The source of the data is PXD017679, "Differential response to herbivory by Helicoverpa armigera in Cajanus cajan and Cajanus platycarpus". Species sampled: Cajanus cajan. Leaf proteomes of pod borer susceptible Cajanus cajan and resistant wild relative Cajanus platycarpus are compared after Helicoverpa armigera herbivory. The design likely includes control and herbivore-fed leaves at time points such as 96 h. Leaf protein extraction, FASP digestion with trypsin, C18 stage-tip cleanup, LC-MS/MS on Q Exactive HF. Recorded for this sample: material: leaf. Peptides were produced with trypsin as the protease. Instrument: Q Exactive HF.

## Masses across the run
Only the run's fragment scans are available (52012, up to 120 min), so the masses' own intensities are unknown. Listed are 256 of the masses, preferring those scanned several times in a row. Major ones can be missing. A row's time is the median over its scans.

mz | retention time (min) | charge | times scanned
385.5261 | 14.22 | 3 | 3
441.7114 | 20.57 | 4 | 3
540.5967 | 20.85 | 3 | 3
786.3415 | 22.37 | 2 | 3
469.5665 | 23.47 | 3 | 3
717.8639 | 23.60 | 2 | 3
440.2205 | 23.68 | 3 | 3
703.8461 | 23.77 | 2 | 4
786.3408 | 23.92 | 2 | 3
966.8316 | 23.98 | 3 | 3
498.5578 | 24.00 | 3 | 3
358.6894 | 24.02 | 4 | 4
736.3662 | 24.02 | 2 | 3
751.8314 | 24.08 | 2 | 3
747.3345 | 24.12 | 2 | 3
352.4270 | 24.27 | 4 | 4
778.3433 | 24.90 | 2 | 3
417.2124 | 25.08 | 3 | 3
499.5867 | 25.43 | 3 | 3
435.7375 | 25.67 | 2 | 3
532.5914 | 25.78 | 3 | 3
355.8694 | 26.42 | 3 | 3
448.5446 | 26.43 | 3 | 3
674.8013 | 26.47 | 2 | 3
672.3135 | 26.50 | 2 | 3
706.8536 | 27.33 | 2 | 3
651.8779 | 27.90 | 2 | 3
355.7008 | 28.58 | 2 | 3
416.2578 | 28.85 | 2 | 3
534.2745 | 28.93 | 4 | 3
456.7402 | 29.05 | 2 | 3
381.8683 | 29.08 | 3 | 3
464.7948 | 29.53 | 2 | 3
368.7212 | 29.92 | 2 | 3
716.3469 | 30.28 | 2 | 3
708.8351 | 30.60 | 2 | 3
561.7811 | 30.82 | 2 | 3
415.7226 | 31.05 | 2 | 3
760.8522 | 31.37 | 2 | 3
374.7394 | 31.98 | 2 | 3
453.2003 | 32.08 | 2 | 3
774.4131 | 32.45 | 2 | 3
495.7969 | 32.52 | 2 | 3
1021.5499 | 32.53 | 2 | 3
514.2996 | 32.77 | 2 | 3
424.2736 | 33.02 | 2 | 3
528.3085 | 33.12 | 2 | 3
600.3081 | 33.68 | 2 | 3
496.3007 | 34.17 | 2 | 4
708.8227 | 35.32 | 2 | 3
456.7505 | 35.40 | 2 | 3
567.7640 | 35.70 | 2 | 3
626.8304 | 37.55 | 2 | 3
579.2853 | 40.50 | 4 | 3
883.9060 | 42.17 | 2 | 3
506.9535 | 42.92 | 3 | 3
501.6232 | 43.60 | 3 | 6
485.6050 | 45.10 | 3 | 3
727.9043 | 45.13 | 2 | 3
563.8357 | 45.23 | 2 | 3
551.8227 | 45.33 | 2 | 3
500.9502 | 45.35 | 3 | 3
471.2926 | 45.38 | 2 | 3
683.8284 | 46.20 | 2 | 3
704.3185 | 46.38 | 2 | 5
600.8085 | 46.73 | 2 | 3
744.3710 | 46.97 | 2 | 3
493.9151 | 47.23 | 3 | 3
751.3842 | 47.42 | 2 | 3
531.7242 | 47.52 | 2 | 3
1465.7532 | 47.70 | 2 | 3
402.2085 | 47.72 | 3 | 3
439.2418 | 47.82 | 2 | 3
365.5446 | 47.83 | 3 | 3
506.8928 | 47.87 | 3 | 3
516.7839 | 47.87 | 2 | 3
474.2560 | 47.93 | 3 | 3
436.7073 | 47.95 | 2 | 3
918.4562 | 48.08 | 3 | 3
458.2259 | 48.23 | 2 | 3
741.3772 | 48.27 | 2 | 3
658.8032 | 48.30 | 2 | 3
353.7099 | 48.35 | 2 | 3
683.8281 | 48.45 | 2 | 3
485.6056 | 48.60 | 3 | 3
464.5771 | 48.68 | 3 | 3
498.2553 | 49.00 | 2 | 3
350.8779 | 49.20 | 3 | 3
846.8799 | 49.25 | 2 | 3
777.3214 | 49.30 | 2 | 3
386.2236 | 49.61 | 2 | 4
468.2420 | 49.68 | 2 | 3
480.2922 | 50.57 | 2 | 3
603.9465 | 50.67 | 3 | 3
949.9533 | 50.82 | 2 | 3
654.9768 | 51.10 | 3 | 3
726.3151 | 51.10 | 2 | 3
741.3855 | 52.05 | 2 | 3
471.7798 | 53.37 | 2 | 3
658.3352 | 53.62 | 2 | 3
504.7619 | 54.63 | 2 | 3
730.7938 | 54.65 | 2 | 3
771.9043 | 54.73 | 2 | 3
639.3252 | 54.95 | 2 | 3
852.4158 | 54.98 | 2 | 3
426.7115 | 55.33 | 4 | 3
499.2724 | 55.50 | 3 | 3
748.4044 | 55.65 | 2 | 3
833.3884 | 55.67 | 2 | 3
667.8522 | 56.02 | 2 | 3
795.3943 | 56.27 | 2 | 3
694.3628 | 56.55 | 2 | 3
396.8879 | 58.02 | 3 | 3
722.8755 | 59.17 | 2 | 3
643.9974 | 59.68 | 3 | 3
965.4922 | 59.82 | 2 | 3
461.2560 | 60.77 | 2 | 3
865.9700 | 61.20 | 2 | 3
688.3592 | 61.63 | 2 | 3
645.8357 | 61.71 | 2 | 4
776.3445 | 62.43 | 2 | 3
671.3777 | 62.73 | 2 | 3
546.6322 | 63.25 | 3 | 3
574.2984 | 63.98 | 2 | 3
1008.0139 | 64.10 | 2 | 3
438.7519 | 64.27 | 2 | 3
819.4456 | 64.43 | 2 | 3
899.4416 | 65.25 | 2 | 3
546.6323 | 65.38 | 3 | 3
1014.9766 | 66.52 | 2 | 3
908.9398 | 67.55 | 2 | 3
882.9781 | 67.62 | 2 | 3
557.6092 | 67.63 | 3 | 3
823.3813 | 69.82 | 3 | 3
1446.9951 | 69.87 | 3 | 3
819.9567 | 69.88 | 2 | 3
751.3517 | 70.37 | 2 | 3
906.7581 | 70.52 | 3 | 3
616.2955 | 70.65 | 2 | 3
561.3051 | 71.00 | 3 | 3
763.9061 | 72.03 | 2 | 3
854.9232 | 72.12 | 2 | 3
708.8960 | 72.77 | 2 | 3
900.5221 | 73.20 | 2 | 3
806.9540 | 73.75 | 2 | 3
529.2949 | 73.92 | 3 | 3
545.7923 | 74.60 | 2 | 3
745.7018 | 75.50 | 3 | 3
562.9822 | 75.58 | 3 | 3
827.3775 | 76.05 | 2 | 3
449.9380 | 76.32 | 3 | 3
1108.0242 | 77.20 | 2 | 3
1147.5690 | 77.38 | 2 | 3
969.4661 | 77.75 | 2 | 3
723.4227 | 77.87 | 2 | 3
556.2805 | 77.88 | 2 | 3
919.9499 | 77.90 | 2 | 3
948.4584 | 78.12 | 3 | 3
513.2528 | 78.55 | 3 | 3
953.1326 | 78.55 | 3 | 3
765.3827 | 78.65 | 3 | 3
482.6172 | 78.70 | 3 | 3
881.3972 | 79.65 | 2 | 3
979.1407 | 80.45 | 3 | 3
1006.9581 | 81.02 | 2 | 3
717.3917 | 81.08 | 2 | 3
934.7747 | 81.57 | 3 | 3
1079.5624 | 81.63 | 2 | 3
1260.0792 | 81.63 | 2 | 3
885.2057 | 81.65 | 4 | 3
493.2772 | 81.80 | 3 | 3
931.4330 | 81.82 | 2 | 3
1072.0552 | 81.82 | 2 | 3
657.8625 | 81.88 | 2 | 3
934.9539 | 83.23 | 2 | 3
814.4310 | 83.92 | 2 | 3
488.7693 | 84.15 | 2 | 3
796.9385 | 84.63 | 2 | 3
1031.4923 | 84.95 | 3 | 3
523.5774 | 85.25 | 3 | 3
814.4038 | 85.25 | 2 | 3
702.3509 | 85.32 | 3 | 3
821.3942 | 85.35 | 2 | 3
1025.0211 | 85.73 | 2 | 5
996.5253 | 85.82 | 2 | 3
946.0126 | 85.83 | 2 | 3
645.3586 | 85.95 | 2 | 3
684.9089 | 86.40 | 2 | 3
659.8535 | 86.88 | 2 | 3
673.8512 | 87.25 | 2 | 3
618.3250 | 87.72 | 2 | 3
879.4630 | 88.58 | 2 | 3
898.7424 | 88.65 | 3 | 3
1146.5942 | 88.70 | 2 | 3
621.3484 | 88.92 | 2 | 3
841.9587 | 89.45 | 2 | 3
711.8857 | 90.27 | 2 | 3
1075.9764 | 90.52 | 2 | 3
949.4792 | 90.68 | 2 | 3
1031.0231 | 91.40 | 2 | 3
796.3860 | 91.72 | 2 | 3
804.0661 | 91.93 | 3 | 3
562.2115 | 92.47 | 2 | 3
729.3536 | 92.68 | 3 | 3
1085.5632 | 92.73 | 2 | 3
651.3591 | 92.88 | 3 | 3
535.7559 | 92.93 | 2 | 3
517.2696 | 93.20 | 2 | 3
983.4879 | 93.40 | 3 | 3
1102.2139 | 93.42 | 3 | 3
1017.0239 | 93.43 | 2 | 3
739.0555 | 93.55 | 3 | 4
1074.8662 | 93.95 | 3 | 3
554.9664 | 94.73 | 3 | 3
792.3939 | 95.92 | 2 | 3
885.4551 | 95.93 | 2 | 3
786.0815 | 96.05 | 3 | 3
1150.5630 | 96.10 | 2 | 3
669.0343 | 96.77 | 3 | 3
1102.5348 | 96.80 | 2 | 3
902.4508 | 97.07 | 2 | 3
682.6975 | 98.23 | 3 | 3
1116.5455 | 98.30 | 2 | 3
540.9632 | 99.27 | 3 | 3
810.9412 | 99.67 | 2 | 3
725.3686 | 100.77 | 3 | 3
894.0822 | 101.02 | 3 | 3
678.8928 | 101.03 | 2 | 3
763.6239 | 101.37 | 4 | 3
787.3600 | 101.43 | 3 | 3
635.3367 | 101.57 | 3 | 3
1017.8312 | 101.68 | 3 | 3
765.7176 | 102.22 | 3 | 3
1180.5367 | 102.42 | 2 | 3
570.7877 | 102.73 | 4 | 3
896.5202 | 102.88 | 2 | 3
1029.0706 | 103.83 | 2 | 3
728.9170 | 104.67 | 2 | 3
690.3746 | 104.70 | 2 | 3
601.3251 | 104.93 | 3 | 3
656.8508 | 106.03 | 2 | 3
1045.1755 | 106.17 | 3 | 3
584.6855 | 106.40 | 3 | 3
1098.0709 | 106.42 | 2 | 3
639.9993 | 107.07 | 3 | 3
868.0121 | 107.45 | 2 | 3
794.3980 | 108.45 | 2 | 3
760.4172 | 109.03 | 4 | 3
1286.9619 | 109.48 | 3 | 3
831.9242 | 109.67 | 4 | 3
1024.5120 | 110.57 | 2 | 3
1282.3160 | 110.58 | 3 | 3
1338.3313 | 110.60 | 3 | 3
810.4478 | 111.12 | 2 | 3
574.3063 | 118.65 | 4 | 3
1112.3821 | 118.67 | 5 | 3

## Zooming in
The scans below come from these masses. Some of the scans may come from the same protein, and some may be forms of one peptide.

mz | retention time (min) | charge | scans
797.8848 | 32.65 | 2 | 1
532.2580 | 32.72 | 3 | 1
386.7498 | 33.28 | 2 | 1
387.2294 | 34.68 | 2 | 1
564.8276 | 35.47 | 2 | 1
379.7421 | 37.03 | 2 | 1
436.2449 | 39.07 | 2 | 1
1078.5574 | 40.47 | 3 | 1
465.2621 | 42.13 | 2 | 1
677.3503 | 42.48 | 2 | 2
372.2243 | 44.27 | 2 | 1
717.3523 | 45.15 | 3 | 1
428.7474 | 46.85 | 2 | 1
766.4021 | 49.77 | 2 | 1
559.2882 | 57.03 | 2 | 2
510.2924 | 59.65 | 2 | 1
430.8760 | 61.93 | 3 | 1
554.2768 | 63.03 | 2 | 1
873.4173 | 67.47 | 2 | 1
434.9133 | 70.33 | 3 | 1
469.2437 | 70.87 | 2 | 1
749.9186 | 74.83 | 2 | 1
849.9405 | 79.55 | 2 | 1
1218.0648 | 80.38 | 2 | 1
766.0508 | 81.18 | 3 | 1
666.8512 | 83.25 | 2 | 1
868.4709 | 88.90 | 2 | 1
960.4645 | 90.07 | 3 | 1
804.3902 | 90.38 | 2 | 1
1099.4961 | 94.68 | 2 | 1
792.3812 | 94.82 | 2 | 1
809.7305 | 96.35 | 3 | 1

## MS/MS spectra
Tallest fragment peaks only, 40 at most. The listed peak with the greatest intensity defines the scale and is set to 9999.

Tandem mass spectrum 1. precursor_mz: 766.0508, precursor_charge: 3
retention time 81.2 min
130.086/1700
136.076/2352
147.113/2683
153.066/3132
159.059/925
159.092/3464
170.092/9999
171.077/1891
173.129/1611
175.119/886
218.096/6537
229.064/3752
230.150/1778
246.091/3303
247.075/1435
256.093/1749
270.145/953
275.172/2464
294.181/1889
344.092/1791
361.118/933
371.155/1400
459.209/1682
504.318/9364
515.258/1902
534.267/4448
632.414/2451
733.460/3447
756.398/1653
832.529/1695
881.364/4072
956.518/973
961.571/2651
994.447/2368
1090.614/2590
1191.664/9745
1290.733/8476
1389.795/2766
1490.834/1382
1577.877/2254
Fragment assignments: none made
Proposed peptides: unassigned

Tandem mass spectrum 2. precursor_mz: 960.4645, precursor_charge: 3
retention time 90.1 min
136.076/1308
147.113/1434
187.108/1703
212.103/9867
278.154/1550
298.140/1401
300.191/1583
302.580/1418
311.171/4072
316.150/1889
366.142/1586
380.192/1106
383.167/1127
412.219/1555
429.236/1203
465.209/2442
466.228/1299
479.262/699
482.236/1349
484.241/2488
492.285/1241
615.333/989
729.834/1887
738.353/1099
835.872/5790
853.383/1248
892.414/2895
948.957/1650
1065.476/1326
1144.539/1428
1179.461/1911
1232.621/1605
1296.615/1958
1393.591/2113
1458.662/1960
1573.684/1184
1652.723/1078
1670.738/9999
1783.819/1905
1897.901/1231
Fragment assignments:
147.11: y1 +K
278.15: y2 +M
492.29: y4 +TL
738.35: y6 +MD
853.38: y7 +D
1144.54: y9 +YK
1458.66: y12 +GEQ
729.83: y12(2+)
1573.68: y13 +D
1670.74: y14 +P
835.87: y14(2+)
1783.82: y15 +L
892.41: y15(2+)
948.96: y16(2+) +I
383.17: b4
482.24: b5 +V
1652.72: y14-H2O
366.14: b4-NH3
465.21: b5-NH3
187.11: int VS
212.10: int NP
298.14: int SVE-H2O
300.19: int SVI
311.17: int PNV
316.15: int SVE
429.24: int ESVI
136.08: Imm-Y
Proposed peptides:
#1 GNPNVSVESVILPDGEQYKDMDTLMK (prob. 99%)
Protein: 3-dehydroquinate synthase, chloroplastic (KK1_012908, A0A151THT1)

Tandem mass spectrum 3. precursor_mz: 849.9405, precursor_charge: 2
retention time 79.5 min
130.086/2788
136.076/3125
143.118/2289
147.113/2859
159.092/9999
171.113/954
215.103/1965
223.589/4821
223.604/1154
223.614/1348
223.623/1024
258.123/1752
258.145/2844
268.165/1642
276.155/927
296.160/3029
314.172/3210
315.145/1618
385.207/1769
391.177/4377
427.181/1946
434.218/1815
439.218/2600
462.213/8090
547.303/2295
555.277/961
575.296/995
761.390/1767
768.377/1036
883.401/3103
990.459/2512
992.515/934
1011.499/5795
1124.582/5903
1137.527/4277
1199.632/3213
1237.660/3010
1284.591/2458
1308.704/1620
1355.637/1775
Fragment assignments:
147.11: y1 +K
276.16: y2 +E
439.22: y3 +Y
768.38: y6 +ETV
883.40: y7 +D
1011.50: y8 +K
1124.58: y9 +I
1237.66: y10 +I
1308.70: y11 +A
391.18: b3 +FGW
462.21: b4 +A
575.30: b5 +I
130.09: y1-NH3
258.15: y2-H2O
434.22: a4
547.30: a5
258.12: int WA
315.15: int GWA
136.08: Imm-Y
159.09: Imm-W
Proposed peptides:
#1 FGWAIIKDETVYEK (prob. 99%)
Protein: Alliin lyase (KK1_002583, A0A151SNI1)

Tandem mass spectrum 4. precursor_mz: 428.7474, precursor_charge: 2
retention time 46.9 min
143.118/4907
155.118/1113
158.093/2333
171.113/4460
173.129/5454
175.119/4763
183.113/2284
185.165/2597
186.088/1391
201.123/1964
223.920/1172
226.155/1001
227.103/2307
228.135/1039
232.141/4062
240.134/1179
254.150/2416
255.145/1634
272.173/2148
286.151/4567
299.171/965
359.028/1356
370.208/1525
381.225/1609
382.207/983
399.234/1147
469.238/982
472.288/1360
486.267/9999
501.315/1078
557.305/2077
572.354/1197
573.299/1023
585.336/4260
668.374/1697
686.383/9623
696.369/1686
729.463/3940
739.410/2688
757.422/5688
Fragment assignments: none made
Proposed peptides: not identified

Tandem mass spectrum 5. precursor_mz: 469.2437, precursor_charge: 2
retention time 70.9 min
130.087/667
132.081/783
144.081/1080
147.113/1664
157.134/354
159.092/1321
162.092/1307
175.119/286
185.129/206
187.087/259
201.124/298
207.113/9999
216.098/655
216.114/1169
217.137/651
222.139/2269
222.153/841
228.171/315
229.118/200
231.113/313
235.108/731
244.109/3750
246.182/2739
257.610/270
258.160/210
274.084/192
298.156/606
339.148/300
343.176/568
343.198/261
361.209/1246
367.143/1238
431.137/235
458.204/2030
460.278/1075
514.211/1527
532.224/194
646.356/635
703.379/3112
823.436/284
Fragment assignments:
147.11: y1 +K
246.18: y2 +V
361.21: y3 +D
460.28: y4 +V
646.36: y5 +W
703.38: y6 +G
235.11: b2 +SF
130.09: y1-NH3
228.17: y2-H2O
343.20: y3-H2O
207.11: a2
216.11: int GW-CO
244.11: int GW
343.18: int GWV
458.20: int GWVD
159.09: Imm-W
Proposed peptides:
#1 SFGWVDVK (prob. 99%)
Protein: NAD-dependent epimerase/dehydratase domain-containing protein (KK1_021649, A0A151TLU7)

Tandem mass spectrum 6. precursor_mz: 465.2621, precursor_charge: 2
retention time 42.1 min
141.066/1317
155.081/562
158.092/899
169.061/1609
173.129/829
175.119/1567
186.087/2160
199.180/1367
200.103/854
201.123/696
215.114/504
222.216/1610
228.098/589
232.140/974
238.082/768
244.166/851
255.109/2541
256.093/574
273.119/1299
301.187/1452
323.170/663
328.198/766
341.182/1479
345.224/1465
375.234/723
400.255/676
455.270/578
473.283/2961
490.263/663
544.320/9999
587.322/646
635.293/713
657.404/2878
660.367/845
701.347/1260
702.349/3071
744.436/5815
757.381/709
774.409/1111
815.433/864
Fragment assignments:
175.12: y1 +R
232.14: y2 +G
345.22: y3 +L
473.28: y4 +Q
544.32: y5 +A
657.40: y6 +L
744.44: y7 +S
186.09: b2 +AN
273.12: b3 +S
215.11: y2-NH3
328.20: y3-NH3
455.27: y4-H2O
169.06: b2-NH3
255.11: b3-H2O
256.09: b3-NH3
158.09: a2
173.13: int SL-CO
200.10: int AQ
201.12: int SL
Proposed peptides:
#1 ANSLAQLGR (prob. 99%)
Protein: Fructose-bisphosphate aldolase (KK1_007807, A0A151U740)

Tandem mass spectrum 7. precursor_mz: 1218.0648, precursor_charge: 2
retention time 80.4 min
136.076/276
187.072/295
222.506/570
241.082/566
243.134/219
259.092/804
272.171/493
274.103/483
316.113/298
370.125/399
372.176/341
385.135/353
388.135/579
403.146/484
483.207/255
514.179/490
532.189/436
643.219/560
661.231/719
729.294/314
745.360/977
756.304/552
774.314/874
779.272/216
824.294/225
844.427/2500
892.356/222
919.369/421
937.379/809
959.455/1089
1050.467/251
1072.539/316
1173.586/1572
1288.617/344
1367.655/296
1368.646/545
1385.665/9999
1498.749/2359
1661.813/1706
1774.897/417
Fragment assignments:
272.17: y2 +PR
745.36: y7
844.43: y8 +V
959.46: y9 +D
1072.54: y10 +I
1173.59: y11 +T
1288.62: y12 +D
1385.67: y13 +P
1498.75: y14 +L
1661.81: y15 +Y
1774.90: y16 +L
274.10: b3 +SGE
403.15: b4 +E
532.19: b5 +E
661.23: b6 +E
774.31: b7 +L
937.38: b8 +Y
1050.47: b9 +L
1367.66: y13-H2O
1368.65: y13-NH3
385.14: b4-H2O
514.18: b5-H2O
643.22: b6-H2O
756.30: b7-H2O
919.37: b8-H2O
187.07: int GE
241.08: int EE-H2O
243.13: int EL
259.09: int EE
316.11: int GEE
370.13: int EEE-H2O
372.18: int EEL
388.14: int EEE
136.08: Imm-Y
Proposed peptides:
#1 SGEEEELYLPDTIDVGNSSQPR (prob. 99%)
Protein: Ras-related protein Rab7 (KK1_012348, A0A151TGF4)

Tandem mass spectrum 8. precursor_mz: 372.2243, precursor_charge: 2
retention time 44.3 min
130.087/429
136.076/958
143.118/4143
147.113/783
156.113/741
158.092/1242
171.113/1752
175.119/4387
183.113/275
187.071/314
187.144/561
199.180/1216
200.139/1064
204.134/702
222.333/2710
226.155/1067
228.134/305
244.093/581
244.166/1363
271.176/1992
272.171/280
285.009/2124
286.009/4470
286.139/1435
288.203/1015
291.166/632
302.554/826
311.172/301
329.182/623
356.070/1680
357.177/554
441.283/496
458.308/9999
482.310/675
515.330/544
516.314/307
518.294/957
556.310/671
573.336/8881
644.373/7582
Fragment assignments:
175.12: y1 +R
288.20: y2 +L
458.31: y4 +GL
573.34: y5 +D
644.37: y6 +A
171.11: b2 +VA
286.14: b3 +D
158.09: y1-NH3
271.18: y2-NH3
441.28: y4-NH3
556.31: y5-NH3
143.12: a2
187.07: int AD
244.09: int ADG
357.18: int ADGL
Proposed peptides:
#1 VADGLLR (prob. 99%)
Protein: 3-dehydroquinate synthase, chloroplastic (KK1_012908, A0A151THT1)

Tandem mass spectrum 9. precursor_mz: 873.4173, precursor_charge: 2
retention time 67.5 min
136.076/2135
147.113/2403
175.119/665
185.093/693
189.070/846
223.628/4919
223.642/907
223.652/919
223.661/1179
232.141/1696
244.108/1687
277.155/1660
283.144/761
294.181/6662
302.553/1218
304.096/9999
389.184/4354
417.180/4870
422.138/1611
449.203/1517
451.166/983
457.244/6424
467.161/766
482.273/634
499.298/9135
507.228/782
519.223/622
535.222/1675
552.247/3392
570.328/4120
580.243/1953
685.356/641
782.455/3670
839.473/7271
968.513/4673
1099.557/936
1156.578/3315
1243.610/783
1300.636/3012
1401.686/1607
Fragment assignments:
175.12: y1 +R
232.14: y2 +G
499.30: y5 +PAV
782.46: y8 +PSV
839.47: y9 +G
968.51: y10 +E
1099.56: y11 +M
1156.58: y12 +G
1243.61: y13 +S
1300.64: y14 +G
1401.69: y15 +T
244.11: b2 +GW
482.27: y5-NH3
389.18: int WTT
Proposed peptides:
#1 GWTTGSGMEGPSVPAVGR (prob. 99%)
Protein: Uncharacterized protein C24H6.02c (KK1_008391, A0A151TQ48)

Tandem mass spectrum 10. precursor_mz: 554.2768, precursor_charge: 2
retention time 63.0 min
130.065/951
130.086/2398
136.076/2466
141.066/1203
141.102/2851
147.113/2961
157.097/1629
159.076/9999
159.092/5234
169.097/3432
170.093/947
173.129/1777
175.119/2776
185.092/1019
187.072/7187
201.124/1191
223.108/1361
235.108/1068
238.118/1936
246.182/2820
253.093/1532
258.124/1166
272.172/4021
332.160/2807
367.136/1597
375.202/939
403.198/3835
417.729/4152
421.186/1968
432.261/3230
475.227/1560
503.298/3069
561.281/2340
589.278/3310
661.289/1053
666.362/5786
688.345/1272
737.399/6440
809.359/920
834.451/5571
Fragment assignments:
147.11: y1 +K
246.18: y2 +V
432.26: y3 +W
503.30: y4 +A
666.36: y5 +Y
737.40: y6 +A
834.45: y7 +P
417.73: y7(2+)
187.07: b2 +DA
130.09: y1-NH3
159.08: a2
141.10: int PA-CO
157.10: int SP-CO
169.10: int PA
185.09: int SP
235.11: int AY
258.12: int AW
332.16: int PAY
403.20: int PAYA
421.19: int YAW
589.28: int PAYAW
688.35: int PAYAWV
136.08: Imm-Y
159.09: Imm-W
Proposed peptides:
#1 DASPAYAWVK (prob. 99%)
Protein: Alliin lyase (KK1_002583, A0A151SNI1)

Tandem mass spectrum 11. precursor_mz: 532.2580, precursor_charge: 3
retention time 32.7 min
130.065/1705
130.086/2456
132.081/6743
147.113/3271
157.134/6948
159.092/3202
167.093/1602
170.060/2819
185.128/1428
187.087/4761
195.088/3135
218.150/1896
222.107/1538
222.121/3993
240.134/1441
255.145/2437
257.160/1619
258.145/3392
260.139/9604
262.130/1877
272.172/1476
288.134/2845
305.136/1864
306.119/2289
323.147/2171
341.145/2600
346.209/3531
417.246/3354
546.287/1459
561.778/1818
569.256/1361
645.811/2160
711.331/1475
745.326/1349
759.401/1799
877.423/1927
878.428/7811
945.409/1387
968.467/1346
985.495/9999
Fragment assignments:
147.11: y1 +K
346.21: y3 +AQ
417.25: y4 +A
546.29: y5 +E
759.40: y7 +NV
985.50: y9 +PE
561.78: y10(2+) +H
288.13: b2 +TW
130.09: y1-NH3
257.16: y2-H2O
258.15: y2-NH3
968.47: y9-NH3
645.81: y12-NH3(2+)
260.14: a2
167.09: int GH-CO
195.09: int GH
323.15: int QGH
341.15: int PEN
569.26: int PENVE
159.09: Imm-W
Proposed peptides:
#1 TWQGHPENVEAAQK (prob. 99%)
Protein: Fructose-bisphosphate aldolase (KK1_007807, A0A151U740)

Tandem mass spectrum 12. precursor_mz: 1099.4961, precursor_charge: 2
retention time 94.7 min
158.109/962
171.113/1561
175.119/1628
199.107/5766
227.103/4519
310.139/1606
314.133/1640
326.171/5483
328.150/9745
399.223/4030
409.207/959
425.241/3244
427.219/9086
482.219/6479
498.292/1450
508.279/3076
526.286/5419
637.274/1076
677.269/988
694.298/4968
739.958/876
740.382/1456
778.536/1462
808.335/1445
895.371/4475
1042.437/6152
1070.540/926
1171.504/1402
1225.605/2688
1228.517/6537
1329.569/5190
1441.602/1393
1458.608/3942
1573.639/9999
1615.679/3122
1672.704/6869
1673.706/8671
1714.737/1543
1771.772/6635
Fragment assignments:
175.12: y1 +R
482.22: y3 +FC(+57.02)
694.30: y5 +PD
808.34: y6 +N
895.37: y7 +S
1042.44: y8 +F
1228.52: y9 +W
1329.57: y10 +T
1458.61: y11 +E
1573.64: y12 +D
1672.70: y13 +V
1771.77: y14 +V
199.11: b2 +TP
328.15: b3 +E
427.22: b4 +V
526.29: b5 +V
740.38: b7 +VD
677.27: y5-NH3
310.14: b3-H2O
409.21: b4-H2O
508.28: b5-H2O
171.11: a2
399.22: a4
498.29: a5
227.10: int PE
326.17: int PEV
425.24: int PEVV
1673.71: y13+i
Proposed peptides:
#1 TPEVVVDETWFSNPDFC(+57.02)R (prob. 99%)
Protein: NAD-dependent epimerase/dehydratase domain-containing protein (KK1_021649, A0A151TLU7)

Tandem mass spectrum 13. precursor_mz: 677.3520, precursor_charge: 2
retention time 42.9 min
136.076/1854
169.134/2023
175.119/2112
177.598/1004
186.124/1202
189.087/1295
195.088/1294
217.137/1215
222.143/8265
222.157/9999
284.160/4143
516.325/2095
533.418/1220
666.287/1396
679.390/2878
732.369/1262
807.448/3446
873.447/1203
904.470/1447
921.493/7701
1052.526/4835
Fragment assignments:
516.33: y4
679.39: y5 +Y
807.45: y6 +Q
921.49: y7 +N
1052.53: y8 +M
189.09: b2 +TS
904.47: y7-NH3
284.16: b3-H2O
136.08: Imm-Y
Proposed peptides:
#1 TSLMNQYVNRK (prob. 99%)
Protein: a variant or close relative of Ras-related protein Rab7 (KK1_012348, A0A151TGF4)

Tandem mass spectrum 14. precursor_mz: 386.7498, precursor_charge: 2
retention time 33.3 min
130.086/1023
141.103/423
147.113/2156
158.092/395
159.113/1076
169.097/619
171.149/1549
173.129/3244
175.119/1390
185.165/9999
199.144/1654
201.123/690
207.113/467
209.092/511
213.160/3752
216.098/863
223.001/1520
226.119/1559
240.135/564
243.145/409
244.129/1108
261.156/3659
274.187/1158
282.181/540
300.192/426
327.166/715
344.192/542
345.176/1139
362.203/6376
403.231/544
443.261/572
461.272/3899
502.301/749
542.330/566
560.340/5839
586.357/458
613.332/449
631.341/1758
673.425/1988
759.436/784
Fragment assignments:
147.11: y1 +K
261.16: y2 +N
362.20: y3 +T
461.27: y4 +V
560.34: y5 +V
673.43: y6 +L
213.16: b2 +VL
130.09: y1-NH3
243.15: y2-H2O
244.13: y2-NH3
344.19: y3-H2O
345.18: y3-NH3
443.26: y4-H2O
542.33: y5-H2O
185.17: a2
171.15: int VV-CO
173.13: int VT-CO
199.14: int VV
201.12: int VT
216.10: int TN
282.18: int VVT-H2O
300.19: int VVT
Proposed peptides:
#1 VLVVTNK (prob. 99%)
Protein: 3-dehydroquinate synthase, chloroplastic (KK1_012908, A0A151THT1)

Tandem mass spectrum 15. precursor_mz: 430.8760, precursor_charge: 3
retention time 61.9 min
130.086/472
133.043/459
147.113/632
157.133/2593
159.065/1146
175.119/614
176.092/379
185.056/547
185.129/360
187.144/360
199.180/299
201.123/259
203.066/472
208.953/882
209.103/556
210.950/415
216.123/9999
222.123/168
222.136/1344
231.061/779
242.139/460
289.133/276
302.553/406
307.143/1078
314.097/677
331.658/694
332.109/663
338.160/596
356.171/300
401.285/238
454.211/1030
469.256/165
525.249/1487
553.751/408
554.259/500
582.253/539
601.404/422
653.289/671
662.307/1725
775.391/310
Fragment assignments:
147.11: y1 +K
307.14: y2 +C(+57.02)
454.21: y3 +F
525.25: y4 +A
662.31: y5 +H
331.66: y5(2+)
775.39: y6 +L
553.75: y9(2+) +DDT
185.13: b2 +AL
130.09: y1-NH3
289.13: y2-H2O
157.13: a2
314.10: int DDT-H2O
332.11: int DDT
356.17: int HAF
469.26: int LHAF
133.04: Imm-C(cam)
Proposed peptides:
#1 ALDDTLHAFC(+57.02)K (prob. 99%)
Protein: 3-dehydroquinate synthase, chloroplastic (KK1_012908, A0A151THT1)

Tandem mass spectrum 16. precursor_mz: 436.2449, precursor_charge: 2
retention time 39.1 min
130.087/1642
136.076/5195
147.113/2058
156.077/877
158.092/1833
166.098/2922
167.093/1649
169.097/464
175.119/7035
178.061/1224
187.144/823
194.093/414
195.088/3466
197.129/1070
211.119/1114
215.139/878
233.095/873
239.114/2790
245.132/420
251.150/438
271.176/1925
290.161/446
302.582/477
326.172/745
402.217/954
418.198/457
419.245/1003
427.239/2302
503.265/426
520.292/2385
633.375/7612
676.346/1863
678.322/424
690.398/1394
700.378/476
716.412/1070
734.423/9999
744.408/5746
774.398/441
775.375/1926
Fragment assignments:
175.12: y1 +R
419.25: y3 +ML
520.29: y4 +T
633.38: y5 +L
734.42: y6 +T
239.11: b2 +HT
158.09: y1-NH3
271.18: y2-NH3
402.22: y3-NH3
503.27: y4-NH3
716.41: y6-H2O
211.12: a2
427.24: precursor-H2O(2+)
187.14: int TL-CO
197.13: int TL-H2O
215.14: int TL
233.10: int TM
245.13: int ML
Proposed peptides:
#1 HTLTMLR (prob. 99%)
Protein: Fructose-bisphosphate aldolase (KK1_007807, A0A151U740)

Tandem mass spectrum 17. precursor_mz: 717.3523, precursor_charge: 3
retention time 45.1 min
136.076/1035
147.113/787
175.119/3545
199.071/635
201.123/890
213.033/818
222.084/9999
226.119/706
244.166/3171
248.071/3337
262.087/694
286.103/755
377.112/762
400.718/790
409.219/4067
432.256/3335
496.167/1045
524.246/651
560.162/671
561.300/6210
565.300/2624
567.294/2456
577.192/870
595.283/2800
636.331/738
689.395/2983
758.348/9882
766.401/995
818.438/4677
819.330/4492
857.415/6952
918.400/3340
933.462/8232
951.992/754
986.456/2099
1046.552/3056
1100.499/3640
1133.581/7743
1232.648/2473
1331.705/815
Fragment assignments:
175.12: y1 +R
432.26: y4 +SGL
561.30: y5 +E
689.40: y6 +K
818.44: y7 +E
933.46: y8 +D
1046.55: y9 +L
1133.58: y10 +S
567.29: y10(2+)
1232.65: y11 +V
1331.71: y12 +V
766.40: y14(2+) +AE
951.99: y17(2+) +ENK
248.07: b2 +SC(+57.02)
377.11: b3 +E
819.33: b7
918.40: b8 +V
400.72: y7-H2O(2+)
201.12: int SL
Proposed peptides:
#1 SC(+57.02)ENKAEVVSLDEKESGLR (prob. 99%)
Protein: 3-dehydroquinate synthase, chloroplastic (KK1_012908, A0A151THT1)

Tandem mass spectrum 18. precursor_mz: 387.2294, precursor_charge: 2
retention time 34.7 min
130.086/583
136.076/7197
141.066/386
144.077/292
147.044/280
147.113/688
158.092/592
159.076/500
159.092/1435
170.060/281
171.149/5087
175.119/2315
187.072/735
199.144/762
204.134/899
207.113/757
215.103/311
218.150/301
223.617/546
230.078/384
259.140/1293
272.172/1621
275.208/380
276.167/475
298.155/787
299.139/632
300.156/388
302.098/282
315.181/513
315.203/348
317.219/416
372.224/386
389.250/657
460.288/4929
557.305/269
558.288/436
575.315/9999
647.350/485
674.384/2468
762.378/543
Fragment assignments:
175.12: y1 +R
276.17: y2 +T
389.25: y3 +L
460.29: y4 +A
575.32: y5 +D
674.38: y6 +V
199.14: b2 +VV
158.09: y1-NH3
259.14: y2-NH3
372.22: y3-NH3
557.31: y5-H2O
558.29: y5-NH3
171.15: a2
159.08: int DA-CO
187.07: int DA
215.10: int VD
300.16: int DAL
Proposed peptides:
#1 VVDALTR (prob. 99%)
Protein: 3-dehydroquinate synthase, chloroplastic (KK1_012908, A0A151THT1)

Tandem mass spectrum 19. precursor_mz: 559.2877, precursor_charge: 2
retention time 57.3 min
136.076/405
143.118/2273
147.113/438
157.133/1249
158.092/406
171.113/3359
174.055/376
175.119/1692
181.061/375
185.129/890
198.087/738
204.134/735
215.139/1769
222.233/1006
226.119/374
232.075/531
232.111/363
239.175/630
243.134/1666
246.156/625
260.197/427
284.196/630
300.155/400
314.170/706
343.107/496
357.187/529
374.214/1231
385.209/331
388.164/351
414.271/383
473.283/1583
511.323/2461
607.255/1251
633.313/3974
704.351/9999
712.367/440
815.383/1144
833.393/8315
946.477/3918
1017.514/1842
Fragment assignments: none made
Proposed peptides: no reliable match

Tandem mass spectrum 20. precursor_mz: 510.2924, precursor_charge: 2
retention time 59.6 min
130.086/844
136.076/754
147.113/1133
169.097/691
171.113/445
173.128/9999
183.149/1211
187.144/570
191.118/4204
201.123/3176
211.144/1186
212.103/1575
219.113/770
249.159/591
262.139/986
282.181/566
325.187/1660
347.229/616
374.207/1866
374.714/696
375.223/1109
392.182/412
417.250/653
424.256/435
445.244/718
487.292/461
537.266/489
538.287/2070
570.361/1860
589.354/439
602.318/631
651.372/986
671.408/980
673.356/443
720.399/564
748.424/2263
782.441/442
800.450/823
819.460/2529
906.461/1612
Fragment assignments:
147.11: y1 +K
262.14: y2 +D
375.22: y3 +L
538.29: y4 +Y
651.37: y5 +L
748.42: y6 +P
374.71: y6(2+)
819.46: y7 +A
201.12: b2 +TV
130.09: y1-NH3
173.13: a2
169.10: int AP
171.11: int VA
183.15: int PL-CO
211.14: int PL
282.18: int APL
374.21: int PLY
392.18: int YLD
445.24: int APLY
487.29: int PLYL
602.32: int PLYLD
136.08: Imm-Y
Proposed peptides:
#1 TVAPLYLDK (prob. 99%)
Protein: 3-dehydroquinate synthase, chloroplastic (KK1_012908, A0A151THT1)

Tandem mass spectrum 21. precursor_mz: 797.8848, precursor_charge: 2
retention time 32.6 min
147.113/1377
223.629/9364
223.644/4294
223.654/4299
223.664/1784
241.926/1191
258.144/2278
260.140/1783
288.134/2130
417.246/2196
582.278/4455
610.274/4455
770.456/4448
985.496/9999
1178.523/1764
Same neutral mass as scan 11, at another charge and at about the same time. Shared peaks include scan 11's b2, y1, y4 and y9.
Fragment assignments:
147.11: y1 +K
417.25: y4 +AAQ
985.50: y9
288.13: b2 +TW
610.27: b5 +QGH
1178.52: b10
258.14: y2-NH3
260.14: a2
582.28: a5
Proposed peptides:
#1 TWQGHPENVEAAQK (prob. 90%)
Protein: Fructose-bisphosphate aldolase (KK1_007807, A0A151U740)

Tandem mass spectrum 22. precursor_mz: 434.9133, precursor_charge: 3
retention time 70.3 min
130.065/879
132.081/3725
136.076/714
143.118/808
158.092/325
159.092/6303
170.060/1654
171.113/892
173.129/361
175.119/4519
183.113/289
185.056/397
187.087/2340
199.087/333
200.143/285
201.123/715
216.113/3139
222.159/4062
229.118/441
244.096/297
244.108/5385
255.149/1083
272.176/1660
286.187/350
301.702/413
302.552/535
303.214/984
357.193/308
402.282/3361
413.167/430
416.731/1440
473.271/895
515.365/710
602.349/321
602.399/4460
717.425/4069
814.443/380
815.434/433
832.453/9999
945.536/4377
Fragment assignments:
175.12: y1 +R
303.21: y2 +K
402.28: y3 +V
515.37: y4 +I
602.40: y5 +S
301.70: y5(2+)
717.43: y6 +D
832.45: y7 +D
416.73: y7(2+)
945.54: y8 +I
473.27: y8(2+)
171.11: b2 +LG
357.19: b3 +W
158.09: y1-NH3
286.19: y2-NH3
814.44: y7-H2O
143.12: a2
173.13: int SI-CO
183.11: int SI-H2O
201.12: int SI
216.11: int GW-CO
229.12: int ID
244.11: int GW
159.09: Imm-W
Proposed peptides:
#1 LGWIDDSIVKR with an M+1 precursor (prob. 99%)
Protein: 3-dehydroquinate synthase, chloroplastic (KK1_012908, A0A151THT1)

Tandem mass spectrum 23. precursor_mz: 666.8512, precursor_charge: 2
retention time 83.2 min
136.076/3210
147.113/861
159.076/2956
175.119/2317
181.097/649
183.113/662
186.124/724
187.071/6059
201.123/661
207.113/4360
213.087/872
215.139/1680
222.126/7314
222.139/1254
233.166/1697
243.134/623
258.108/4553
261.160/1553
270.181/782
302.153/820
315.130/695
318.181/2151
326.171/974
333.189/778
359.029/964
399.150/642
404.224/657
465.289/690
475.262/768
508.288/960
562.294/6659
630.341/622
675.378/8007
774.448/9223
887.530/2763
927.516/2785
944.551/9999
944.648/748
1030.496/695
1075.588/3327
Fragment assignments:
175.12: y1 +R
333.19: y3 +TG
404.22: y4 +A
475.26: y5 +A
562.29: y6 +S
675.38: y7 +L
774.45: y8 +V
887.53: y9 +L
944.55: y10 +G
1075.59: y11 +M
187.07: b2 +DA
258.11: b3 +A
159.08: a2
183.11: int LS-H2O
201.12: int LS
270.18: int GLV
302.15: int MGL
Proposed peptides:
#1 DAAMGLVLSAATGR (prob. 99%)
Protein: Uncharacterized protein C24H6.02c (KK1_008391, A0A151TQ48)

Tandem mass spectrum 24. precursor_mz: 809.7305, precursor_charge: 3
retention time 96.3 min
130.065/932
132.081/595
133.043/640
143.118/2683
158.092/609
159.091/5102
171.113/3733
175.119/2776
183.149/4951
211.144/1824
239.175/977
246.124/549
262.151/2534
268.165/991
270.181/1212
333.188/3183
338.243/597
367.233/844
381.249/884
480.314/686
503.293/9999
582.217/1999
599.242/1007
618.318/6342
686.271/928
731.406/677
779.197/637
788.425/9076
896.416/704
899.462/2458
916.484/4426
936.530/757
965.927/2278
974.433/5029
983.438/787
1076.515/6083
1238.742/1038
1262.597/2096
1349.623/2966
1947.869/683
Fragment assignments:
175.12: y1 +R
262.15: y2 +S
333.19: y3 +A
503.29: y5 +GL
618.32: y6 +D
731.41: y7 +L
788.43: y8 +G
916.48: y9 +Q
1076.52: y10 +C(+57.02)
1262.60: y11 +W
1349.62: y12 +S
1947.87: y18
974.43: y18(2+)
171.11: b2 +GL
270.18: b3 +V
367.23: b4 +P
480.31: b5 +L
158.09: y1-NH3
899.46: y9-NH3
965.93: y18-NH3(2+)
143.12: a2
183.15: int PL-CO
211.14: int PL
268.17: int LPG
599.24: int PGSNNE
133.04: Imm-C(cam)
159.09: Imm-W
Proposed peptides:
#1 GLVPLPGSNNESWC(+57.02)QGLDGLASR (prob. 99%)
Protein: Fructose-bisphosphate aldolase (KK1_007807, A0A151U740)

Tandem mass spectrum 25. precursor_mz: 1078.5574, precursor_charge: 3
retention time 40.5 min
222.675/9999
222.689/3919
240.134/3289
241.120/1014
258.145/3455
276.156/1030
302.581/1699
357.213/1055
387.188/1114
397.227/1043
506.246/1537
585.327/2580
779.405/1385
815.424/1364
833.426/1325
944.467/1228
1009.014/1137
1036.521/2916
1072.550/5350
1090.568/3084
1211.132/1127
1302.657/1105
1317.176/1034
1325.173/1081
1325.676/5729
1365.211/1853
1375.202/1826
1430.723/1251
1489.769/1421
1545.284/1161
Fragment assignments: none made
Proposed peptides: not identified

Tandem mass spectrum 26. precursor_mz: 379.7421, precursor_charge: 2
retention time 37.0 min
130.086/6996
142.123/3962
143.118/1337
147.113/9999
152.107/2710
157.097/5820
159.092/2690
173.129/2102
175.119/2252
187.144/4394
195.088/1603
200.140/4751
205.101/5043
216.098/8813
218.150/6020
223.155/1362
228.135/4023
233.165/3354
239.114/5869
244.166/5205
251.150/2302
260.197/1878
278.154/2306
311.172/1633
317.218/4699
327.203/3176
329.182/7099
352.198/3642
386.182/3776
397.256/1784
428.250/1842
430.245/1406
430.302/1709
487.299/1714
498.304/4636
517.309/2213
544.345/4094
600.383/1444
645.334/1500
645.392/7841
Fragment assignments:
147.11: y1 +K
218.15: y2 +A
317.22: y3 +V
430.30: y4 +L
544.35: y5 +N
645.39: y6 +T
329.18: b3 +LTN
130.09: y1-NH3
200.14: y2-H2O
311.17: b3-H2O
187.14: a2
327.20: int NLV
428.25: int TNLV
Proposed peptides:
#1 LTNLVAK (prob. 99%)
Protein: Alliin lyase (KK1_002583, A0A151SNI1)

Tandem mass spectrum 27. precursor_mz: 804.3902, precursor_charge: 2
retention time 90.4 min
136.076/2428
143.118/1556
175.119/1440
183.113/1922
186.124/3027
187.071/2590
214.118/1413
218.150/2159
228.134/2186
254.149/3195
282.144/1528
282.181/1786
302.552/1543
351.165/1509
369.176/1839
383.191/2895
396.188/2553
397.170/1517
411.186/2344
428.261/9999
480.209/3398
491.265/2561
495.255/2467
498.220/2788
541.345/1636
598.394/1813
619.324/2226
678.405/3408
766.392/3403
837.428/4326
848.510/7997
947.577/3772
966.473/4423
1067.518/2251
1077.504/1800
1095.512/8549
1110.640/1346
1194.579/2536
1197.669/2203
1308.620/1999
Fragment assignments:
218.15: y2 +AK
491.27: y4 +C(+57.02)I
619.32: y5 +Q
766.39: y6 +F
837.43: y7 +A
966.47: y8 +E
1095.51: y9 +E
1194.58: y10 +V
1308.62: y11 +N
187.07: b2 +EG
1077.50: y9-H2O
282.14: b3-H2O
396.19: b4-H2O
397.17: b4-NH3
495.26: b5-H2O
Proposed peptides:
#1 EGINVEEAFQC(+57.02)IAK (prob. 99%)
Protein: Ras-related protein Rab7 (KK1_012348, A0A151TGF4)

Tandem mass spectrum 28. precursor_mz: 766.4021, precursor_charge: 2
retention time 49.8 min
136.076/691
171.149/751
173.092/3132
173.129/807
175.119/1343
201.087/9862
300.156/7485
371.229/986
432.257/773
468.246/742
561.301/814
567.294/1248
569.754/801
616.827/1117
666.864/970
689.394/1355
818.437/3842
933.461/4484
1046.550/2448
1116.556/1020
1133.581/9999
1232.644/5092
Relative to scan 17, the neutral mass is about 618.25 Da lighter. Shared peaks include that scan's y5, y6, y7, y8, y9, y10, y10(2+) and y11. Moved by the same mass: that scan's b7 to 201.09 (b2 here), b8 to 300.16 (b3 here).
Fragment assignments:
175.12: y1 +R
432.26: y4 +SGL
561.30: y5 +E
689.39: y6 +K
818.44: y7 +E
933.46: y8 +D
1046.55: y9 +L
1133.58: y10 +S
567.29: y10(2+)
1232.64: y11 +V
616.83: y11(2+)
201.09: b2 +AE
300.16: b3 +V
1116.56: y10-NH3
468.25: b5-H2O
173.09: a2
Proposed peptides:
#1 AEVVSLDEKESGLR (prob. 99%)
Protein: 3-dehydroquinate synthase, chloroplastic (KK1_012908, A0A151THT1)

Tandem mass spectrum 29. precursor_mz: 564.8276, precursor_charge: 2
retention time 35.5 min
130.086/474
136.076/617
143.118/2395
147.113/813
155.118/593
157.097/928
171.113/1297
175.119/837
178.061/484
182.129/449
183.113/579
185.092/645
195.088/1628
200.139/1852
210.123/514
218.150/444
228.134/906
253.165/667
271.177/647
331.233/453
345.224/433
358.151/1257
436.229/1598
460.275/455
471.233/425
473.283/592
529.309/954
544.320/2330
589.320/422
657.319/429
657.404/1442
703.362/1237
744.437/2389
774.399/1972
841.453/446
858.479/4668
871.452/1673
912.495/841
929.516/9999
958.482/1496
Against scan 6, this peptide measures about 199.13 Da heavier. Shared peaks include scan 6's y1, y3, y4, y5, y6 and y7.
Fragment assignments:
175.12: y1 +R
345.22: y3 +LG
473.28: y4 +Q
544.32: y5 +A
657.40: y6 +L
744.44: y7 +S
858.48: y8 +N
929.52: y9 +A
529.31: y10(2+) +K
200.14: b2 +AK
271.18: b3 +A
841.45: y8-NH3
912.50: y9-NH3
182.13: b2-H2O
183.11: b2-NH3
253.17: b3-H2O
143.12: int LG-CO
171.11: int LG
Proposed peptides:
#1 AKANSLAQLGR (prob. 99%)
Protein: Fructose-bisphosphate aldolase (KK1_007807, A0A151U740)

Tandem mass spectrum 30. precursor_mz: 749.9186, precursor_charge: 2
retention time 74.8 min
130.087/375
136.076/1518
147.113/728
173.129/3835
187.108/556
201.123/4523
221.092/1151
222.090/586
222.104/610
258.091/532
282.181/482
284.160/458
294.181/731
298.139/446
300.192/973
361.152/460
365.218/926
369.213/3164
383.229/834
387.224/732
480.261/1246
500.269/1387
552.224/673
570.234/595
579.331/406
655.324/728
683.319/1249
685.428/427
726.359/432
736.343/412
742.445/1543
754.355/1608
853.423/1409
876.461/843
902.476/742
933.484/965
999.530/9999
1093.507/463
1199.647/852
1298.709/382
Fragment assignments:
147.11: y1 +K
685.43: y7
742.45: y8 +G
902.48: y9 +C(+57.02)
999.53: y10 +P
500.27: y10(2+)
1199.65: y12 +SI
1298.71: y13 +V
201.12: b2 +TV
300.19: b3 +V
387.22: b4 +S
130.09: y1-NH3
282.18: b3-H2O
369.21: b4-H2O
173.13: a2
187.11: int VS
258.09: int PC(+57.02)
570.23: int PC(+57.02)GPSA
Proposed peptides:
#1 TVVSIPC(+57.02)GPSALAVK (prob. 99%)
Protein: Fructose-bisphosphate aldolase (KK1_007807, A0A151U740)

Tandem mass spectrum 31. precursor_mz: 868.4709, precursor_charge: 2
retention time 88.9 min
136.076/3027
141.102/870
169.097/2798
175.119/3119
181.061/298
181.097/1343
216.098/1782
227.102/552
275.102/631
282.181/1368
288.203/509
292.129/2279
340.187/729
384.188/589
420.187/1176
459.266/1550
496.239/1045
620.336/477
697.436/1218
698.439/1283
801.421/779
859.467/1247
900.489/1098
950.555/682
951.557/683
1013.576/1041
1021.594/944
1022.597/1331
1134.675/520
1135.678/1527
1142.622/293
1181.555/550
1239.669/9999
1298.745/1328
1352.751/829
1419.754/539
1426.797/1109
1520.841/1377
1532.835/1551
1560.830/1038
Fragment assignments:
175.12: y1 +R
459.27: y4 +LGN
801.42: y7 +QVD
900.49: y8 +V
1013.58: y9 +I
1142.62: y10 +E
1239.67: y11 +P
620.34: y11(2+)
1352.75: y12 +L
1520.84: y14 +PA
216.10: b2 +SQ
384.19: b4 +PA
859.47: precursor-H2O(2+)
141.10: int PA-CO
169.10: int PA
227.10: int PE
282.18: int PAL
340.19: int LPE
Proposed peptides:
#1 SQPALPEIVQVDLGNR (prob. 99%)
Protein: 3-dehydroquinate synthase, chloroplastic (KK1_012908, A0A151THT1)

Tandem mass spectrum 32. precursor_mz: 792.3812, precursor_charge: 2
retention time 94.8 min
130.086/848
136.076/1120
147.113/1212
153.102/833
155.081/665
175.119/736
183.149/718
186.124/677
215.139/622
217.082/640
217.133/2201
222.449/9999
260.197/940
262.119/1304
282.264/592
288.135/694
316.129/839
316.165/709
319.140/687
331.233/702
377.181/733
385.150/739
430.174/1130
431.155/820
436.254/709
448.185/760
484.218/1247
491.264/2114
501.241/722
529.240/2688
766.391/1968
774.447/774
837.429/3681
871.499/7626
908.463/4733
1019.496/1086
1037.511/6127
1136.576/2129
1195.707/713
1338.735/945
Fragment assignments:
147.11: y1 +K
331.23: y3 +IA
491.26: y4 +C(+57.02)
766.39: y6 +FQ
837.43: y7 +A
908.46: y8 +A
1037.51: y9 +E
1136.58: y10 +V
448.19: b4
130.09: y1-NH3
1019.50: y9-H2O
316.13: b3-H2O
430.17: b4-H2O
431.16: b4-NH3
529.24: b5-H2O
262.12: int FN
319.14: int GFN
Proposed peptides:
#1 EGFNVEAAFQC(+57.02)IAK (prob. 99%)
Protein: a variant or close relative of Ras-related protein Rab7 (KK1_012348, A0A151TGF4)

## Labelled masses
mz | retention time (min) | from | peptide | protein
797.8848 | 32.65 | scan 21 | TWQGHPENVEAAQK | Fructose-bisphosphate aldolase (A0A151U740)
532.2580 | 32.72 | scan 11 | TWQGHPENVEAAQK | Fructose-bisphosphate aldolase (A0A151U740)
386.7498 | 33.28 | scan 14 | VLVVTNK | 3-dehydroquinate synthase, chloroplastic (A0A151THT1)
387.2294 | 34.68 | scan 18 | VVDALTR | 3-dehydroquinate synthase, chloroplastic (A0A151THT1)
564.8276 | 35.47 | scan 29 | AKANSLAQLGR | Fructose-bisphosphate aldolase (A0A151U740)
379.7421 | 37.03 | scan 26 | LTNLVAK | Alliin lyase (A0A151SNI1)
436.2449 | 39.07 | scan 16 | HTLTMLR | Fructose-bisphosphate aldolase (A0A151U740)
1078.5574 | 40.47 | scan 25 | unknown | -
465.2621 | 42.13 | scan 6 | ANSLAQLGR | Fructose-bisphosphate aldolase (A0A151U740)
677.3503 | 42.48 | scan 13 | TSLMNQYVNRK | a variant or close relative of Ras-related protein Rab7 (A0A151TGF4)
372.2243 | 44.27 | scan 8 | VADGLLR | 3-dehydroquinate synthase, chloroplastic (A0A151THT1)
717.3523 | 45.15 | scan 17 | SC(+57.02)ENKAEVVSLDEKESGLR | 3-dehydroquinate synthase, chloroplastic (A0A151THT1)
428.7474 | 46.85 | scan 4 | unknown | -
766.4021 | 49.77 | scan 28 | AEVVSLDEKESGLR | 3-dehydroquinate synthase, chloroplastic (A0A151THT1)
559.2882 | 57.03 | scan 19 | unknown | -
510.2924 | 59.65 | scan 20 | TVAPLYLDK | 3-dehydroquinate synthase, chloroplastic (A0A151THT1)
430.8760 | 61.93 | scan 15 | ALDDTLHAFC(+57.02)K | 3-dehydroquinate synthase, chloroplastic (A0A151THT1)
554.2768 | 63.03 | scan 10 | DASPAYAWVK | Alliin lyase (A0A151SNI1)
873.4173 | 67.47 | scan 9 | GWTTGSGMEGPSVPAVGR | Uncharacterized protein C24H6.02c (A0A151TQ48)
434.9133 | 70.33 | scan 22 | LGWIDDSIVKR with an M+1 precursor | 3-dehydroquinate synthase, chloroplastic (A0A151THT1)
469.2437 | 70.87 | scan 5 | SFGWVDVK | NAD-dependent epimerase/dehydratase domain-containing protein (A0A151TLU7)
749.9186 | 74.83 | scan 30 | TVVSIPC(+57.02)GPSALAVK | Fructose-bisphosphate aldolase (A0A151U740)
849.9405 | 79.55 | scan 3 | FGWAIIKDETVYEK | Alliin lyase (A0A151SNI1)
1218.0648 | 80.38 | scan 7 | SGEEEELYLPDTIDVGNSSQPR | Ras-related protein Rab7 (A0A151TGF4)
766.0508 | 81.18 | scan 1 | unknown | -
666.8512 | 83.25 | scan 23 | DAAMGLVLSAATGR | Uncharacterized protein C24H6.02c (A0A151TQ48)
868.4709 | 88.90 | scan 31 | SQPALPEIVQVDLGNR | 3-dehydroquinate synthase, chloroplastic (A0A151THT1)
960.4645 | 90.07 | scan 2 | GNPNVSVESVILPDGEQYKDMDTLMK | 3-dehydroquinate synthase, chloroplastic (A0A151THT1)
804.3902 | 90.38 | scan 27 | EGINVEEAFQC(+57.02)IAK | Ras-related protein Rab7 (A0A151TGF4)
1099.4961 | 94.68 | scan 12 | TPEVVVDETWFSNPDFC(+57.02)R | NAD-dependent epimerase/dehydratase domain-containing protein (A0A151TLU7)
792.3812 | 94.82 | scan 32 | EGFNVEAAFQC(+57.02)IAK | a variant or close relative of Ras-related protein Rab7 (A0A151TGF4)
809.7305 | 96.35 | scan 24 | GLVPLPGSNNESWC(+57.02)QGLDGLASR | Fructose-bisphosphate aldolase (A0A151U740)

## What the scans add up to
- Scans 2, 8, 14, 15, 17, 18, 20, 22, 28 and 31: 10 peptides of 3-dehydroquinate synthase, chloroplastic (KK1_012908, A0A151THT1). These scans cover residues 194-209, 235-283, 422-440, 482-492, 525-531 and 552-562 of its 563 residues.
- Scans 3, 10 and 26: 3 peptides of Alliin lyase (KK1_002583, A0A151SNI1). These scans cover residues 16-29, 107-116 and 167-173 of its 174 residues.
- Scans 5 and 12: 2 peptides of NAD-dependent epimerase/dehydratase domain-containing protein (KK1_021649, A0A151TLU7). These scans cover residues 142-159 and 224-231 of its 326 residues.
- Scans 6, 11, 16, 21, 24, 29 and 30: 6 peptides of Fructose-bisphosphate aldolase (KK1_007807, A0A151U740). These scans cover residues 392-414, 430-444, 531-537, 590-603 and 609-619 of its 640 residues.
- Scans 7, 13, 27 and 32: 4 peptides of Ras-related protein Rab7 (KK1_012348, A0A151TGF4) or of its close relatives.
- Scans 9 and 23: 2 peptides of Uncharacterized protein C24H6.02c (KK1_008391, A0A151TQ48). These scans cover residues 72-103 of its 213 residues.